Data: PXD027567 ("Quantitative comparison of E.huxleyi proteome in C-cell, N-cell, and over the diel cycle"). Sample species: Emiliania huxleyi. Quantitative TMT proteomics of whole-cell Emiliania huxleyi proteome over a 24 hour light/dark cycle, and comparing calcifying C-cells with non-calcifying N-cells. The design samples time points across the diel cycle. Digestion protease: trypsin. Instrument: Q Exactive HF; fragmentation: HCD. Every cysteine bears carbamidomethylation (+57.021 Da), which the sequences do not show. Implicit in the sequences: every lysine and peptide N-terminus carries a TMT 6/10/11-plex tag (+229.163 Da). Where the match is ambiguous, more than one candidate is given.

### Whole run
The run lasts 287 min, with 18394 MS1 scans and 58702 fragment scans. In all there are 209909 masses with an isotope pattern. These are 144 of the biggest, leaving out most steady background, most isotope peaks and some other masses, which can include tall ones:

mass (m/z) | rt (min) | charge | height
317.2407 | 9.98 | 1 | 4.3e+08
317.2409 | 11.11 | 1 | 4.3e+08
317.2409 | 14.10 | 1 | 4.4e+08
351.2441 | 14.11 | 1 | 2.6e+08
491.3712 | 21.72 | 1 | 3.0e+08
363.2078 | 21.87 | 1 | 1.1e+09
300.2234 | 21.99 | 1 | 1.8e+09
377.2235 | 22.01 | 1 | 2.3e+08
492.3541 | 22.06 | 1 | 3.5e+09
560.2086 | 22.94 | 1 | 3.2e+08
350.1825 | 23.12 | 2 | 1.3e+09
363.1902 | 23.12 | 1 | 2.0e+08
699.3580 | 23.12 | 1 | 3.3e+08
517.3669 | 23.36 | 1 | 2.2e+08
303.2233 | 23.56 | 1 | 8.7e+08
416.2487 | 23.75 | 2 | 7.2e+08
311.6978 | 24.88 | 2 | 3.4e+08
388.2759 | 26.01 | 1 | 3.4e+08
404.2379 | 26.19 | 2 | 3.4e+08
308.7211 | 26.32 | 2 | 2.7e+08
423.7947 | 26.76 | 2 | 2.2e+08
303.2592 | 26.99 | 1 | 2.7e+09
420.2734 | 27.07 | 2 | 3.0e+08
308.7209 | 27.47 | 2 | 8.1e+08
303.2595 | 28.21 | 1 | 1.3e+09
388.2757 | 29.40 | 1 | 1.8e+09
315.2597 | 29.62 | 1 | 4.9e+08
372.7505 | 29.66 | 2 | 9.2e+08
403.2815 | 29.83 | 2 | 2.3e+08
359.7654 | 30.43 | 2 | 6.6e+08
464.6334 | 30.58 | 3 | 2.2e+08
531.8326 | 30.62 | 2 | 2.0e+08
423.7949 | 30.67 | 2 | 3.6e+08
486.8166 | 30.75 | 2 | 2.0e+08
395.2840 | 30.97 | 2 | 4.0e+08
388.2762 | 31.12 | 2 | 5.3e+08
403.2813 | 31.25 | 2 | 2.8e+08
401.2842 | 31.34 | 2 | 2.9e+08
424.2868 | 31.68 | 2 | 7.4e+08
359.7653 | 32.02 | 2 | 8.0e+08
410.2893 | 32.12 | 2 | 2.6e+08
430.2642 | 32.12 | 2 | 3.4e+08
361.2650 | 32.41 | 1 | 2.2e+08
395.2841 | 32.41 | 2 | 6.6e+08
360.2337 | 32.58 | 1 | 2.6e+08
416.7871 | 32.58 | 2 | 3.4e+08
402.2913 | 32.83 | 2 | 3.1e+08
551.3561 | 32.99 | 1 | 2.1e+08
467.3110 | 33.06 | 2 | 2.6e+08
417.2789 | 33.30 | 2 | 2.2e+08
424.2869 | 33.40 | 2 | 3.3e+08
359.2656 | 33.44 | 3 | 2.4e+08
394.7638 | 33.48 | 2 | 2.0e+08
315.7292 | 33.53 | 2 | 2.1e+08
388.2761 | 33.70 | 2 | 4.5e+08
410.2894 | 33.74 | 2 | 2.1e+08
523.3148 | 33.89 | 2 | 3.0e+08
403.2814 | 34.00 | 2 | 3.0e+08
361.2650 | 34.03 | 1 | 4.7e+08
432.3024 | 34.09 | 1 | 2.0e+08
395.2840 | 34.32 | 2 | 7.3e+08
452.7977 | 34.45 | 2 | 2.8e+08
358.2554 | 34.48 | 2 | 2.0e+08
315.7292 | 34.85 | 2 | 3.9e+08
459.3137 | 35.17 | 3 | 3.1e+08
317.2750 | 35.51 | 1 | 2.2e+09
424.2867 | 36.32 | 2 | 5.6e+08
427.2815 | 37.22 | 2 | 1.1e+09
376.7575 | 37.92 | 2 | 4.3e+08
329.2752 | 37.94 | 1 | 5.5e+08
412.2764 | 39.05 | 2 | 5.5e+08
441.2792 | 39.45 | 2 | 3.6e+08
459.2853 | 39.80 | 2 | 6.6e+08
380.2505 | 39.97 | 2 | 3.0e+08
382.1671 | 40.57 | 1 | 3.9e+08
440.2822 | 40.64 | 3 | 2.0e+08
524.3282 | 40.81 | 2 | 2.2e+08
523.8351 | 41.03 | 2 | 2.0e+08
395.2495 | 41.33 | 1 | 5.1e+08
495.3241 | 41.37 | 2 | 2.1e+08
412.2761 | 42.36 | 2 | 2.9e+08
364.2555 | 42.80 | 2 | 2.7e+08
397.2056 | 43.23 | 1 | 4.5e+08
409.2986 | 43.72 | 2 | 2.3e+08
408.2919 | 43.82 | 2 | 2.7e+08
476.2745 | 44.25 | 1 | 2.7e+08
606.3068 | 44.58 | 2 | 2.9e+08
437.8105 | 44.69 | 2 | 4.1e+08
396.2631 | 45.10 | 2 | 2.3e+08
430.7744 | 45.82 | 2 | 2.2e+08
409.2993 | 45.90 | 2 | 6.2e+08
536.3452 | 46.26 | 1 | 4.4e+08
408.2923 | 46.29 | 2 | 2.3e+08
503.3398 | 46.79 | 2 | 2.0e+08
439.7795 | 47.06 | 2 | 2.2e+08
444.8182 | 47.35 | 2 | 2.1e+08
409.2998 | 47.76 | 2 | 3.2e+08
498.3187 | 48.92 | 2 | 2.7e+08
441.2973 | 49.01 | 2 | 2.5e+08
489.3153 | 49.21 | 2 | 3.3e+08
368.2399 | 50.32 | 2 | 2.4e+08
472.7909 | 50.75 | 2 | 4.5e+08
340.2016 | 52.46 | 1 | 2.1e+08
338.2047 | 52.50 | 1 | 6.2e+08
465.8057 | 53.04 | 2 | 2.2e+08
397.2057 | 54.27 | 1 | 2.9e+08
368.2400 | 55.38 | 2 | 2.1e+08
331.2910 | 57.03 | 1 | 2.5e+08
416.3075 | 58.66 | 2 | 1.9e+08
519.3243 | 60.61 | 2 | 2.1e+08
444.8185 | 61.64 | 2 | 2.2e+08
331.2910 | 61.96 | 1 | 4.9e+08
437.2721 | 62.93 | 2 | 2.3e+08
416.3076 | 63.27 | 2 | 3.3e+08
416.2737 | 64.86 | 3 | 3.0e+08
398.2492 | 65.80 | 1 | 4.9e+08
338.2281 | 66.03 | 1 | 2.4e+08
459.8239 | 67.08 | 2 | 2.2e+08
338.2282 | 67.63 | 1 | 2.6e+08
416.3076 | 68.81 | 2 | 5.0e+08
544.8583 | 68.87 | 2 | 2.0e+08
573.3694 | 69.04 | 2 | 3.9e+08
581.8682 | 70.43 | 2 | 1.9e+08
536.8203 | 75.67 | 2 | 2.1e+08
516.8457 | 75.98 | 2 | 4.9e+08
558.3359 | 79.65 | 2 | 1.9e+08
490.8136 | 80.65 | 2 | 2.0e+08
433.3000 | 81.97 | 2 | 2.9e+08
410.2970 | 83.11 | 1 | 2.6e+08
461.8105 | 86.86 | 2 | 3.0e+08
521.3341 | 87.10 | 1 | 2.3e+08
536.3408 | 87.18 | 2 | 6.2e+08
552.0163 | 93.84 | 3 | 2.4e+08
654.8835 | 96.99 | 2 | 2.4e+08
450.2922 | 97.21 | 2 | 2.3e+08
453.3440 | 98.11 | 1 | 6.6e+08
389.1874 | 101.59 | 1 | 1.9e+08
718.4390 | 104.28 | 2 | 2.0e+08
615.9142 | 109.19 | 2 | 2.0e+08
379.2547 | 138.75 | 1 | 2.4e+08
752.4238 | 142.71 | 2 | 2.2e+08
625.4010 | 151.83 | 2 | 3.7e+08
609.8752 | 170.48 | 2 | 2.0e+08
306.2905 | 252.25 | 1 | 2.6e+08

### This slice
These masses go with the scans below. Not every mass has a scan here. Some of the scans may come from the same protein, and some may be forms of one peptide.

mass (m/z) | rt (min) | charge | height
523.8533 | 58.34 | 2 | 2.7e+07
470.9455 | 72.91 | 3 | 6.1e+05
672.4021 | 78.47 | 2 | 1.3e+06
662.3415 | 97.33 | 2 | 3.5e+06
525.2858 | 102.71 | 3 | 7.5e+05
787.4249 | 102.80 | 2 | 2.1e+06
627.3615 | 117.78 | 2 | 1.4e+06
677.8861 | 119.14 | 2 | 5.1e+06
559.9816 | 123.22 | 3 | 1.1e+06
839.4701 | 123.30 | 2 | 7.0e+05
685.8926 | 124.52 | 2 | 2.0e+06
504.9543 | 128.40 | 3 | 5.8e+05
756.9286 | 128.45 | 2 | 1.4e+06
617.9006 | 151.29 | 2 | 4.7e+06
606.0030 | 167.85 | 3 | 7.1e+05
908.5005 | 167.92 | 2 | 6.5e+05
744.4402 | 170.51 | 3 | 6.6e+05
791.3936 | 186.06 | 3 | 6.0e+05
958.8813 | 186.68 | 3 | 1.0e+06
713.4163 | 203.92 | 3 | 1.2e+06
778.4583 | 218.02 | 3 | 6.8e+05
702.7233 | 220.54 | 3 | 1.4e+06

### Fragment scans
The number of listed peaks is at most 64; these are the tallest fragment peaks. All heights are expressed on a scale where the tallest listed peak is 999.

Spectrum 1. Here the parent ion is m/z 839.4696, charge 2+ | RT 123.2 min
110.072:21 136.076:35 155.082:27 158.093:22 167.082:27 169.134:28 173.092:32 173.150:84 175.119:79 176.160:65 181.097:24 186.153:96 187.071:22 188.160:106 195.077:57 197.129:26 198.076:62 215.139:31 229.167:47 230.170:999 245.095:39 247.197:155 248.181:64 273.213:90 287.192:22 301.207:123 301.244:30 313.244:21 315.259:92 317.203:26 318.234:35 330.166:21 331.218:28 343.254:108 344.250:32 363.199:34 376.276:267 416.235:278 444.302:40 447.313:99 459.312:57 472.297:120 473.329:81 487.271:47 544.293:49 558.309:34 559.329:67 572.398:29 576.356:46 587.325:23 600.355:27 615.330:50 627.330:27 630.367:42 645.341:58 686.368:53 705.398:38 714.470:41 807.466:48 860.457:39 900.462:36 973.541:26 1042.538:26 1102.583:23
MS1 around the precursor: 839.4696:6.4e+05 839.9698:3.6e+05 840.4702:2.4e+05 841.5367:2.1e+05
Putative IDs:
1. LESATEIEEAK, probability 99%
Fragment assignments:
230.170	intact tag
376.276	y1
472.297	b2
343.254	b1
447.313	y2
315.259	a1
559.329	b3
576.356	y3
630.367	b4
444.302	a2
860.457	b6
705.398	y4
973.541	b7
1102.583	b8

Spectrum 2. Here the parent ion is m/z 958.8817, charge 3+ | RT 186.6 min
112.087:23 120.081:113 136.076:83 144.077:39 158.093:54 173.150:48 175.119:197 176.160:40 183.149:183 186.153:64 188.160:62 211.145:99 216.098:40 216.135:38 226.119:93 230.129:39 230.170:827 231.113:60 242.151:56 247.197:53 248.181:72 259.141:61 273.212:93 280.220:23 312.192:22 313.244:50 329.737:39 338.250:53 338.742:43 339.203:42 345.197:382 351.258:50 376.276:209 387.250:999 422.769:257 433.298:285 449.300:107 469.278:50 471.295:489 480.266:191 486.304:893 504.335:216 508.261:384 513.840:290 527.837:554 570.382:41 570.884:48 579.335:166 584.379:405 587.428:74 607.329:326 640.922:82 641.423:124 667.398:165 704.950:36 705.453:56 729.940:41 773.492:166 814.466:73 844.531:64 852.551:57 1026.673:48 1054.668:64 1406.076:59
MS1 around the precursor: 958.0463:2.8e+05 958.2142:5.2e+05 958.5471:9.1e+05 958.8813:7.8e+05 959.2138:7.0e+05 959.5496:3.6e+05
Putative IDs:
1. DYVPQIGVKPAGSVGYAIDPITR, probability 50%
Fragment assignments:
486.304	y4
230.170	intact tag
508.261	b2
345.197	b1
607.329	b3
175.119	y1
480.266	a2
579.335	a3
226.119	int PAG
136.076	Y immonium
259.141	y2-NH3
852.551	int PQIGVK
158.093	y1-NH3
469.278	y4-NH3
339.203	int PQI
729.940	b9^2+
216.098	int AGS
112.087	R-NH3 immonium
312.192	int PIT

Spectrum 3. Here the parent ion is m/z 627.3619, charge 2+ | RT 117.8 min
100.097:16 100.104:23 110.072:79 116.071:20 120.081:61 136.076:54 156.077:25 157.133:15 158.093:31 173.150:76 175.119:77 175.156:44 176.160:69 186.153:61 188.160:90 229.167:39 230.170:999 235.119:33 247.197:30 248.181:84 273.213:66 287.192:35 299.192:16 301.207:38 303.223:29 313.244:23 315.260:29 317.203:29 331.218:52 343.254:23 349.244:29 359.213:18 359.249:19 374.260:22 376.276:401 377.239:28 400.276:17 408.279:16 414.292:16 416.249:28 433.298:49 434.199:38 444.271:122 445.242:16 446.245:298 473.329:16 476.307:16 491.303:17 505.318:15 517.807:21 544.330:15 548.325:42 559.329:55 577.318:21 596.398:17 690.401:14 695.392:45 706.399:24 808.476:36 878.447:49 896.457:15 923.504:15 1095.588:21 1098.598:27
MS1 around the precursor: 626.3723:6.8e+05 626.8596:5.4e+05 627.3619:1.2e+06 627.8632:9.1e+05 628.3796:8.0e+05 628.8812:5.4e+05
Putative IDs:
1. TDIFGDK, probability 99%
Fragment assignments:
230.170	intact tag
376.276	y1
446.245	b2
120.081	F immonium
559.329	b3
331.218	b1
878.447	b6
695.392	y4
548.325	y3
808.476	y5
303.223	a1
706.399	b4
359.249	y1-NH3
491.303	y2
923.504	y6

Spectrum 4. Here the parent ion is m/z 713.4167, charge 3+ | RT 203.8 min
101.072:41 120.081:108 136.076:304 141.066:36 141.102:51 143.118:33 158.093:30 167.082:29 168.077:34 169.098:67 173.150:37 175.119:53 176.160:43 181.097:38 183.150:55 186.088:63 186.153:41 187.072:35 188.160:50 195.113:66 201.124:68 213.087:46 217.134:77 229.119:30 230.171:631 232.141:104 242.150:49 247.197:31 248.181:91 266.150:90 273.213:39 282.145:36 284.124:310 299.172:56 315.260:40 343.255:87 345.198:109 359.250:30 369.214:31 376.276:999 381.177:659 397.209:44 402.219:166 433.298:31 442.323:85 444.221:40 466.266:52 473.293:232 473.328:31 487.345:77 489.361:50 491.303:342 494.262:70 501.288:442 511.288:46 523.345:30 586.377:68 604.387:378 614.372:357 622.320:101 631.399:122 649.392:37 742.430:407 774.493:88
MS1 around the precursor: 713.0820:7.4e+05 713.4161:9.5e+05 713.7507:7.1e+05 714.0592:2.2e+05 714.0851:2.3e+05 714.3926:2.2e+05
Putative IDs:
1. DGVLQPPADLQGIIDK with an M+1 precursor, probability 99%
Fragment assignments:
376.276	y1
381.177	int PPAD
230.171	intact tag
501.288	b3
742.430	b5
604.387	y3
614.372	b4
491.303	y2
284.124	int PAD
473.293	a3
402.219	b2
345.198	b1
622.320	int PPADLQ
266.150	int PPA
774.493	y5
494.262	int PPADL
201.124	int DL-CO
586.377	y3-H2O
169.098	int PA
195.113	int PP
186.088	int QG
299.172	int LQG
141.102	int PA-CO
242.150	int LQ
397.209	int PADL
101.072	Q immonium
187.072	int AD
158.093	int QG-CO
229.119	int DL
359.250	y1-NH3

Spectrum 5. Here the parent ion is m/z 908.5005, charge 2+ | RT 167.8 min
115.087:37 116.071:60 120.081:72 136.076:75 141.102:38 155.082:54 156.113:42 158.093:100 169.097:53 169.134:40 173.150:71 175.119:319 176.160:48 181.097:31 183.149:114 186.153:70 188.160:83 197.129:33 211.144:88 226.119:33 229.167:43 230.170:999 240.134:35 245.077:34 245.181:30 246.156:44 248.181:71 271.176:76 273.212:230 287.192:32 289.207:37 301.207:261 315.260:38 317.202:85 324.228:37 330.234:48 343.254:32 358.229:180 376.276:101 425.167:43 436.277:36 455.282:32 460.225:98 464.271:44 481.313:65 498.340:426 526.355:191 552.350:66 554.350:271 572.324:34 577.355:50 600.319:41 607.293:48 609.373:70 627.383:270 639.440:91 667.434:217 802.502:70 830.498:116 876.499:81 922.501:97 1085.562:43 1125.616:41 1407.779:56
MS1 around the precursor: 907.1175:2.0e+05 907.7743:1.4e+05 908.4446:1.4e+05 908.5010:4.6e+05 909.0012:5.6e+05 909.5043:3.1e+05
Putative IDs:
1. AGPVLYPM(+15.99)DEPLLR, probability 99%
Fragment assignments:
230.170	intact tag
498.340	y4
175.119	y1
554.350	b4
627.383	y5
301.207	b1
273.212	a1
667.434	b5
526.355	a4
358.229	b2
830.498	b6
183.149	int PL-CO
158.093	y1-NH3
922.501	y8-CH4SO
639.440	a5
211.144	int PL
876.499	prec-CH4SO^2+
271.176	y2-NH3
136.076	Y immonium
609.373	y5-H2O
802.502	a6
481.313	y4-NH3
155.082	int GP
330.234	a2
1085.562	y9-CH4SO
1125.616	b9-CH4SO
169.134	int PV-CO
324.228	int PLL
245.077	int DE
197.129	int PV
455.282	b3

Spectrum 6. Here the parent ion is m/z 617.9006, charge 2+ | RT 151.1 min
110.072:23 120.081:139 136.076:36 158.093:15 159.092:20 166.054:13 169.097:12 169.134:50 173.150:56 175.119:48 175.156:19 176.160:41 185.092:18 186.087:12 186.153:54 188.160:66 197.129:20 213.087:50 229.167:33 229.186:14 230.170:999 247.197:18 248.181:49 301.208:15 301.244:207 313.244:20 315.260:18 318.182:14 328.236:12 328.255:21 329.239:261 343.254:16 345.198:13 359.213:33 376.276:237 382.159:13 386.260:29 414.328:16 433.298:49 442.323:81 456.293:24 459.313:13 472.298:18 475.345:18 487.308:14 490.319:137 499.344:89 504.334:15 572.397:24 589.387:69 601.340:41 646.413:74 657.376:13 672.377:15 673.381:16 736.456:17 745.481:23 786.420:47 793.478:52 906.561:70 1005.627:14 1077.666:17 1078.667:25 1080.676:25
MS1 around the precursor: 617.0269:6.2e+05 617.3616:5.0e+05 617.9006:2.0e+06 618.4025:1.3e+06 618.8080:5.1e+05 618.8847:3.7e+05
Putative IDs:
1. VLGFVGGK, probability 99%
Fragment assignments:
230.170	intact tag
329.239	b1
376.276	y1
301.244	a1
120.081	F immonium
490.319	y3
499.344	b3
442.323	b2
646.413	b4
906.561	y7
589.387	y4
793.478	y6
433.298	y2
745.481	b5
736.456	y5
414.328	a2
318.182	int LGF

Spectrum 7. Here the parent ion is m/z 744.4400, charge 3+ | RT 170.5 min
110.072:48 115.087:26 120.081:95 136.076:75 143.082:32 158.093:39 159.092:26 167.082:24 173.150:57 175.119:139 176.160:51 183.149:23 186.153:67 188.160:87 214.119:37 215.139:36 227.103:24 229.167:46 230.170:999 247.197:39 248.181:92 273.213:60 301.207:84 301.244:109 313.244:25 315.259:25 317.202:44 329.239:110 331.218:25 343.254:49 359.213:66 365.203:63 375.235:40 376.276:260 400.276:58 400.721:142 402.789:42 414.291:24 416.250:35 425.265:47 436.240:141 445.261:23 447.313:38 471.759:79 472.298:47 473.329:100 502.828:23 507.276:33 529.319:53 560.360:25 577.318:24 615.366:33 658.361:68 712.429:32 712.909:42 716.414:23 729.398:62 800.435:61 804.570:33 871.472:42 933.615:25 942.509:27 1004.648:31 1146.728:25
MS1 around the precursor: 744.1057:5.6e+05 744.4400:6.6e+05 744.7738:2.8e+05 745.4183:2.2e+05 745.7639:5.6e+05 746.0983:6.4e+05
Putative IDs:
1. VAEEAAAAAAAAAEAKK with an M+1 precursor, probability 90%
Fragment assignments:
230.170	intact tag
376.276	y1
329.239	b1
301.244	a1
658.361	b4
729.398	b5
800.435	b6
400.276	b2
529.319	b3
871.472	b7
402.789	y3^2+
214.119	int AAA
804.570	y3
1004.648	y5
942.509	b8
1146.728	y7
933.615	y4
502.828	y5^2+

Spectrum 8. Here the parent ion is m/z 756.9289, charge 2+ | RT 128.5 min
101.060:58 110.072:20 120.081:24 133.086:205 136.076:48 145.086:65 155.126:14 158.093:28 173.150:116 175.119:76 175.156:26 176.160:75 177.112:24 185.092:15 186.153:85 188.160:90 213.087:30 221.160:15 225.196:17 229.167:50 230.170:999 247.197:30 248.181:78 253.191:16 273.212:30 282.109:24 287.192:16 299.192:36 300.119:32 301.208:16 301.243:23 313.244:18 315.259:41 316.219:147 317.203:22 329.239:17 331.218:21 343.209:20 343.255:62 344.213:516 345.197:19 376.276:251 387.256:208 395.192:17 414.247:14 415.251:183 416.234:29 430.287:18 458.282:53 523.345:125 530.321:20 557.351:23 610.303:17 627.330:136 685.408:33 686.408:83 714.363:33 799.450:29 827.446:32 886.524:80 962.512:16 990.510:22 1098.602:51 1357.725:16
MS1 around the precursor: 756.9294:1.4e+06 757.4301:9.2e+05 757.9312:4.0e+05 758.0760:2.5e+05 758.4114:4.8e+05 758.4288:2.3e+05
Putative IDs:
1. NAPDSLYFK, probability 99%
Fragment assignments:
230.170	intact tag
344.213	b1
376.276	y1
387.256	a2
415.251	b2
316.219	a1
627.330	b4
523.345	y2
686.408	y3
886.524	y5
1098.602	y7
136.076	Y immonium
714.363	b5
300.119	int PDS
827.446	b6
213.087	int PD
799.450	a6
282.109	int PDS-H2O
120.081	F immonium
990.510	b7
610.303	b4-NH3
962.512	a7
185.092	int PD-CO

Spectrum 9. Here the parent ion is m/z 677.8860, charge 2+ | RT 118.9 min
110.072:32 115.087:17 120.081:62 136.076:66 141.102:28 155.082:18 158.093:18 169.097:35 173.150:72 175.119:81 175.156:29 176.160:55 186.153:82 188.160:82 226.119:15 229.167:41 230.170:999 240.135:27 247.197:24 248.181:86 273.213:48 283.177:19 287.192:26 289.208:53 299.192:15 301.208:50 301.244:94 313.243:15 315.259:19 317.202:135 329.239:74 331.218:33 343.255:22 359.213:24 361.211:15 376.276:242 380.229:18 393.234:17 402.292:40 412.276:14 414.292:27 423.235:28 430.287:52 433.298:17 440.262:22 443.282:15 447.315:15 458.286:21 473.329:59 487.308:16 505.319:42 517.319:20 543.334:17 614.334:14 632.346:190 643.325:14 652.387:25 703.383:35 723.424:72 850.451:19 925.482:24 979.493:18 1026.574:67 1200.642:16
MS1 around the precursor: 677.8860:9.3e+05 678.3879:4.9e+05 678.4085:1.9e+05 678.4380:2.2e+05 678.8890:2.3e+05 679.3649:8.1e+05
Putative IDs:
1. SLSDAFEK, probability 99%
Fragment assignments:
230.170	intact tag
376.276	y1
632.346	b4
317.202	b1
723.424	y4
120.081	F immonium
289.208	a1
430.287	b2
505.319	y2
402.292	a2
703.383	b5
652.387	y3
925.482	y6
517.319	b3
850.451	b6
979.493	b7
487.308	y2-H2O
412.276	b2-H2O
614.334	b4-H2O

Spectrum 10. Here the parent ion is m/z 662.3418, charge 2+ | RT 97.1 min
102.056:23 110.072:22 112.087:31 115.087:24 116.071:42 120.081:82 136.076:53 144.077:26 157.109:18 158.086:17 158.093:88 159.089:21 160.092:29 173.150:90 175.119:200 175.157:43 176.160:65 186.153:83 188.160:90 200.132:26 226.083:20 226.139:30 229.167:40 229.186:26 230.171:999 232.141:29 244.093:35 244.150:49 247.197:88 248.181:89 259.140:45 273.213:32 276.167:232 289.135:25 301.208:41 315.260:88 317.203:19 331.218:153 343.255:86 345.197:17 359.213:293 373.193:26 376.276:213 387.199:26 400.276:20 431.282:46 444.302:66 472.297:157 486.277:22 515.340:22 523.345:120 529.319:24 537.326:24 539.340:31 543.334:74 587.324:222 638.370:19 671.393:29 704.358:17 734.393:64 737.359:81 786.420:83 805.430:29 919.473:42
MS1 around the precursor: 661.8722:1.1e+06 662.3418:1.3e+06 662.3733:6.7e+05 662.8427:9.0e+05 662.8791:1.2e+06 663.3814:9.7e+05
Putative IDs:
1. LEDFANETR, probability 99%
Fragment assignments:
230.171	intact tag
276.167	y2
587.324	b3
175.119	y1
472.297	b2
158.093	y1-NH3
315.260	a1
343.255	b1
120.081	F immonium
737.359	y6
444.302	a2
734.393	b4
259.140	y2-NH3
919.473	b6
112.087	R-NH3 immonium
805.430	b5
387.199	y3-H2O
102.056	E immonium
157.109	y1-H2O

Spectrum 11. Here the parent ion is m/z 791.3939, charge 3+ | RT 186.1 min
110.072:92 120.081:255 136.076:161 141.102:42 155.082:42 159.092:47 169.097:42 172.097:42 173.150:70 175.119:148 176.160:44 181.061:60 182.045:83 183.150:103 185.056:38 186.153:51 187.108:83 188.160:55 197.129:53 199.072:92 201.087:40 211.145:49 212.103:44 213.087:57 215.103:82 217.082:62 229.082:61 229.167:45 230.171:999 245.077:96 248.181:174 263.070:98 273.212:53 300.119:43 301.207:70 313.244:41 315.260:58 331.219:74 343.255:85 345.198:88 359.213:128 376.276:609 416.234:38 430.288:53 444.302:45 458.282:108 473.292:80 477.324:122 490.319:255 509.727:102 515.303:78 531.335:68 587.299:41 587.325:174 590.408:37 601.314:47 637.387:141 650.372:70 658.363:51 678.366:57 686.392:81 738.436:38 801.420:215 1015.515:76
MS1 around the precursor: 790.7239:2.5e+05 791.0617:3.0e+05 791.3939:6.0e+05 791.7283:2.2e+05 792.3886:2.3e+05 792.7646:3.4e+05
Putative IDs:
1. EVEVDVDELDM(+15.99)DTFNK, probability 99%
Fragment assignments:
230.171	intact tag
376.276	y1
120.081	F immonium
490.319	y2
801.420	b5
587.325	b3
637.387	y3
359.213	b1
458.282	b2
686.392	b4
473.292	y2-NH3
1015.515	b7
331.219	a1
430.288	a2
738.436	y4

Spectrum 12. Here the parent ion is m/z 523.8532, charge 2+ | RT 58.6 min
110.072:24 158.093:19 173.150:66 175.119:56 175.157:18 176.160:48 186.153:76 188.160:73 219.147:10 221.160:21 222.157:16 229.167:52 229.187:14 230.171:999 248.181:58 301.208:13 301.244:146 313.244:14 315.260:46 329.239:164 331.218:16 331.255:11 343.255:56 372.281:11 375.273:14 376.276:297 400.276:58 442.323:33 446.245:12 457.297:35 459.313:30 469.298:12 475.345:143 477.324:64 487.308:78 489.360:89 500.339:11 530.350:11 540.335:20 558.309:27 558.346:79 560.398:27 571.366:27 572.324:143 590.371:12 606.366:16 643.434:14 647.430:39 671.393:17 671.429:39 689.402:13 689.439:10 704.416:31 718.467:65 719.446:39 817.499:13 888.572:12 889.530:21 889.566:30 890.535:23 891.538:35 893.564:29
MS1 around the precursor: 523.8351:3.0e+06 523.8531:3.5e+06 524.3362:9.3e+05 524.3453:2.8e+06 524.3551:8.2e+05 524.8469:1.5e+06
Putative IDs: no reliable match

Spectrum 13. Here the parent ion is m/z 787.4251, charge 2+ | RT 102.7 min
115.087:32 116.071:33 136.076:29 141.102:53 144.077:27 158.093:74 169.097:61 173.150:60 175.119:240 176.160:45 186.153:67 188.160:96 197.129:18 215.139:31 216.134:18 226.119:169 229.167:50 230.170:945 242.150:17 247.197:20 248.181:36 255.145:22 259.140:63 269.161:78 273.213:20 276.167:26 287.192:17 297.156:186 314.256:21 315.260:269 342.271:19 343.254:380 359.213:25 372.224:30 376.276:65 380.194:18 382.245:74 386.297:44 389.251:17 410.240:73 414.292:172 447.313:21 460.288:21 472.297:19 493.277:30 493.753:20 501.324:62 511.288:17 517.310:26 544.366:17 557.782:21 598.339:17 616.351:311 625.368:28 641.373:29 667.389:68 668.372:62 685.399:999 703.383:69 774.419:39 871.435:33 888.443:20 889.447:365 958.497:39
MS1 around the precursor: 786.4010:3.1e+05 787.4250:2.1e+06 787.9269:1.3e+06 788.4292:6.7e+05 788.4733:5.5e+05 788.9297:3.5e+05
Putative IDs:
1. LASDSADPAGALTR, probability 99%
Fragment assignments:
685.399	y7
230.170	intact tag
343.254	b1
889.447	b7
616.351	b4
315.260	a1
175.119	y1
297.156	int PAGA
414.292	b2
226.119	int PAG
158.093	y1-NH3
410.240	int PAGAL
703.383	b5
667.389	y7-H2O
259.140	y2-NH3
501.324	b3
668.372	y7-NH3
169.097	int PA
141.102	int PA-CO
386.297	a2
774.419	b6
958.497	y10
871.435	b7-H2O
215.139	int LT
372.224	y3-NH3
517.310	y5
276.167	y2
460.288	y4
197.129	int LT-H2O
242.150	int GAL
511.288	int PAGALT
389.251	y3
598.339	b4-H2O

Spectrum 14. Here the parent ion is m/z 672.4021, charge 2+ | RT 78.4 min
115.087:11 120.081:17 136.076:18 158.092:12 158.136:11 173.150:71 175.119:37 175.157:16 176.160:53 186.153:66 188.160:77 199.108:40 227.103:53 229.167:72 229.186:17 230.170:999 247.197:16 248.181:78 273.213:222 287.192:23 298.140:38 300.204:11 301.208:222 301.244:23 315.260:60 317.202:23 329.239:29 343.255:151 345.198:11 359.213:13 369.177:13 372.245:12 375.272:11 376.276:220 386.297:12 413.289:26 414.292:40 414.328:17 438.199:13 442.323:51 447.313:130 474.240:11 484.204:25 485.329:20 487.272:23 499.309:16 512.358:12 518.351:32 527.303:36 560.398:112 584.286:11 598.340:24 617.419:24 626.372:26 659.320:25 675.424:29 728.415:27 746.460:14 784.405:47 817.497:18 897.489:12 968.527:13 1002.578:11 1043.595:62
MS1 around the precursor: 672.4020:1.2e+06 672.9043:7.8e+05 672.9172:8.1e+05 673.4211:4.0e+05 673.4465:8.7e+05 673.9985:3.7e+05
Putative IDs:
1. APEAADLAK, probability 99%
Fragment assignments:
230.170	intact tag
301.208	b1
273.213	a1
376.276	y1
447.313	y2
560.398	y3
1043.595	y8
784.405	b6
298.140	int PEA
527.303	b3
675.424	y4
484.204	int PEAAD
598.340	b4
817.497	y6
499.309	a3
746.460	y5
968.527	b8
369.177	int PEAA
897.489	b7

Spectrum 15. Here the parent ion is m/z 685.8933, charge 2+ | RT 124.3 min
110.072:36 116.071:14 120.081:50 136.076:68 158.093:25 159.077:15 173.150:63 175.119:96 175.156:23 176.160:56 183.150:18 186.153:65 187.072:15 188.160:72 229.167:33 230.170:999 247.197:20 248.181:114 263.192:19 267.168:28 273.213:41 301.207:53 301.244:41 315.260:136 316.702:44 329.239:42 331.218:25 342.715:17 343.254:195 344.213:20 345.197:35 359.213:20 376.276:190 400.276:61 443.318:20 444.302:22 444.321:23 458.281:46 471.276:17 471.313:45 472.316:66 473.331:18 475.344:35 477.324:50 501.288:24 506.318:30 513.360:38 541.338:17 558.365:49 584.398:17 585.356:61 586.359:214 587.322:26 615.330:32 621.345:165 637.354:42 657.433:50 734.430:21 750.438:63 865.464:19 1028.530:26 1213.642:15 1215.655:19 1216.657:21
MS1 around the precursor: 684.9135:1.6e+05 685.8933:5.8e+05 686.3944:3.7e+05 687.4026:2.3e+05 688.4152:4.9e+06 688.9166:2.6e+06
Putative IDs:
1. LYDLCTK, probability 99%
Fragment assignments:
230.170	intact tag
343.254	b1
376.276	y1
621.345	b3
315.260	a1
136.076	Y immonium
750.438	y4
477.324	y2
637.354	y3
506.318	b2
1028.530	y6
734.430	b4
865.464	y5

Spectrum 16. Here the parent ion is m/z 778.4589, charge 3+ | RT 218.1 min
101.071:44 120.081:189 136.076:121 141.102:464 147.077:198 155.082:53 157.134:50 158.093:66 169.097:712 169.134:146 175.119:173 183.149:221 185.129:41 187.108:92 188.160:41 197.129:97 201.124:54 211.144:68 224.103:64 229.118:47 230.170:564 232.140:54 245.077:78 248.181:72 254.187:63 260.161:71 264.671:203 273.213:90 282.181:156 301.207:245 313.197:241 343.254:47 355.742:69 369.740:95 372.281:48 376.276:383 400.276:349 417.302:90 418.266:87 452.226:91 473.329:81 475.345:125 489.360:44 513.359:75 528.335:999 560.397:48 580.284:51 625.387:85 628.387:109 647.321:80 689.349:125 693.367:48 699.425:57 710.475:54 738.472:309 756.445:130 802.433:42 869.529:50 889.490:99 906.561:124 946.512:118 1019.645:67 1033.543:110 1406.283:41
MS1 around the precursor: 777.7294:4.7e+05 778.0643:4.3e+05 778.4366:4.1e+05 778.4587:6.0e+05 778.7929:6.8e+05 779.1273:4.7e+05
Putative IDs:
1. AVQPLPALPALSGPVLQGYGR, probability 99%
Fragment assignments:
528.335	b3
230.170	intact tag
400.276	b2
738.472	b5
301.207	b1
175.119	y1
282.181	int LPA
906.561	b7
136.076	Y immonium
946.512	y9
1033.543	y10
889.490	y8
452.226	y4
273.213	a1
625.387	b4
1019.645	b8
158.093	y1-NH3
232.140	y2
710.475	a5
580.284	y5
693.367	y6
372.281	a2
101.071	Q immonium

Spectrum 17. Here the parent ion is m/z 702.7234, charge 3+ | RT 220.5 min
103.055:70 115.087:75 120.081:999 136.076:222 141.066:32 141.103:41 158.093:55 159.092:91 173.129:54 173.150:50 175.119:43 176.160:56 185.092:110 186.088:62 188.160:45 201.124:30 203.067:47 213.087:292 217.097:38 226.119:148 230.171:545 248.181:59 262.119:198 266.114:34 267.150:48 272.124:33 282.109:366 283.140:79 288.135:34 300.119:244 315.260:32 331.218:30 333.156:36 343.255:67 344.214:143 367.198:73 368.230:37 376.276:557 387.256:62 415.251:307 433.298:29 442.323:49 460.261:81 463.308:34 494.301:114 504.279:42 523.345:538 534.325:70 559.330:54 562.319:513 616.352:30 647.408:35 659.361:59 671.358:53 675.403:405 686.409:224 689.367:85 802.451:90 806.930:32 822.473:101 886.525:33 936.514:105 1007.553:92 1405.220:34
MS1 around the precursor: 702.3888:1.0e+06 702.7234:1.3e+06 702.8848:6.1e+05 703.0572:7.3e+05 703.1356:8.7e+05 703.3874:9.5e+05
Putative IDs:
1. NAFIFNAPDSLYFK with an M+1 precursor, probability 99%
Fragment assignments:
120.081	F immonium
376.276	y1
230.171	intact tag
523.345	y2
562.319	b3
675.403	b4
282.109	int PDS-H2O
415.251	b2
213.087	int PD
300.119	int PDS
686.409	y3
136.076	Y immonium
262.119	int FN
344.214	b1
185.092	int PD-CO
936.514	b6
822.473	b5
1007.553	b7
283.140	int NAP
534.325	a3
186.088	int NA
387.256	a2
158.093	int NA-CO
173.129	int SL-CO
203.067	int DS
333.156	int FNA
647.408	a4
886.525	y5
201.124	int SL

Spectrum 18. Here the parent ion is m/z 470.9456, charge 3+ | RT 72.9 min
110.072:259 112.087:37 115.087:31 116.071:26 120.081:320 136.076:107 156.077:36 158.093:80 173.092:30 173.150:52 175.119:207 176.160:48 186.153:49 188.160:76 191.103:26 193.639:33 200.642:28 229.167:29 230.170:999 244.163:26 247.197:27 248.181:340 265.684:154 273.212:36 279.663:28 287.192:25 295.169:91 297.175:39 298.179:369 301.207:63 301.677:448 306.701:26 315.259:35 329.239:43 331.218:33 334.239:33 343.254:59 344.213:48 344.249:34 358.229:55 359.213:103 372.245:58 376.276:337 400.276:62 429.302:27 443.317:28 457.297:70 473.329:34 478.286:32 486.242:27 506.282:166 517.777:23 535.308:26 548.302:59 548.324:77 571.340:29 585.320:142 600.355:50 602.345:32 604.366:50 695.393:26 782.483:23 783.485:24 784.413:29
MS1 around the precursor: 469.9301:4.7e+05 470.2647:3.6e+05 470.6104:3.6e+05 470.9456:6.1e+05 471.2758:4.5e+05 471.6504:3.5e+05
Putative IDs:
1. RTDIFGDK with an M+1 precursor, probability 98%
Fragment assignments:
230.170	intact tag
301.677	b3^2+
376.276	y1
120.081	F immonium
585.320	b3-NH3
548.324	y3
112.087	R-NH3 immonium
193.639	b1^2+
602.345	b3
695.393	y4
244.163	b2^2+
517.777	b7^2+

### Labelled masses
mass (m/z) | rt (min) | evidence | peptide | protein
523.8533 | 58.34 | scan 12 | unassigned | -
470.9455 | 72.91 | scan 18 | RTDIFGDK with an M+1 precursor | SURP motif domain-containing protein (R1F944)
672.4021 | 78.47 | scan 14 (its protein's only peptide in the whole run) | APEAADLAK | peptidylprolyl isomerase (A0A7S3SF45) (rests on one peptide)
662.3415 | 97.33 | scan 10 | LEDFANETR | Bromo domain-containing protein (R1DFC2)
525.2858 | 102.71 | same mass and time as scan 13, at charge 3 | LASDSADPAGALTR | SURP motif domain-containing protein (R1F944)
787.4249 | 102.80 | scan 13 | LASDSADPAGALTR | SURP motif domain-containing protein (R1F944)
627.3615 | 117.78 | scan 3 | TDIFGDK | SURP motif domain-containing protein (R1F944)
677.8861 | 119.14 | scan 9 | SLSDAFEK | Bromo domain-containing protein (R1DFC2)
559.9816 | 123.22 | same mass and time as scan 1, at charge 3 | LESATEIEEAK | Mitochondrial proton/calcium exchanger protein (R1CFX0)
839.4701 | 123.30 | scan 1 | LESATEIEEAK | Mitochondrial proton/calcium exchanger protein (R1CFX0)
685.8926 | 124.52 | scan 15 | LYDLCTK | Bromo domain-containing protein (R1DFC2)
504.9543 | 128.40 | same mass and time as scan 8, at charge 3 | NAPDSLYFK | Bromo domain-containing protein (R1DFC2)
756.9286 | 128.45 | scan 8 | NAPDSLYFK | Bromo domain-containing protein (R1DFC2)
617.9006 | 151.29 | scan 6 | VLGFVGGK | Bromo domain-containing protein (R1DFC2)
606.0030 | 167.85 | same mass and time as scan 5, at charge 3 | AGPVLYPM(+15.99)DEPLLR | Bromo domain-containing protein (R1DFC2)
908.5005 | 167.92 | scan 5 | AGPVLYPM(+15.99)DEPLLR | Bromo domain-containing protein (R1DFC2)
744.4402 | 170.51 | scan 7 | VAEEAAAAAAAAAEAKK with an M+1 precursor | -
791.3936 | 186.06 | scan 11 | EVEVDVDELDM(+15.99)DTFNK | Bromo domain-containing protein (R1DFC2)
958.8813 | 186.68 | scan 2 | DYVPQIGVKPAGSVGYAIDPITR (uncertain) | SURP motif domain-containing protein (R1F944), if the peptide is right
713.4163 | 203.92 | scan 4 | DGVLQPPADLQGIIDK with an M+1 precursor | SURP motif domain-containing protein (R1F944)
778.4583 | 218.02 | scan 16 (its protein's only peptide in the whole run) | AVQPLPALPALSGPVLQGYGR | riboflavin kinase (R1DZ11) (rests on one peptide)
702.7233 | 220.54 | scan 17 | NAFIFNAPDSLYFK with an M+1 precursor | Bromo domain-containing protein (R1DFC2)

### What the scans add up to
- Scans 3, 4, 13 and 18: 4 peptides of SURP motif domain-containing protein (EMIHUDRAFT_201577, R1F944). These scans cover residues 3-18, 103-116 and 295-302 of its 523 residues. Scan 2 may belong here too.
- Scans 5, 6, 8, 9, 10, 11, 15 and 17: 8 peptides of Bromo domain-containing protein (EMIHUDRAFT_441505, R1DFC2). These scans cover residues 14-27, 84-92, 97-110, 114-121, 268-274 and 302-325 of its 334 residues.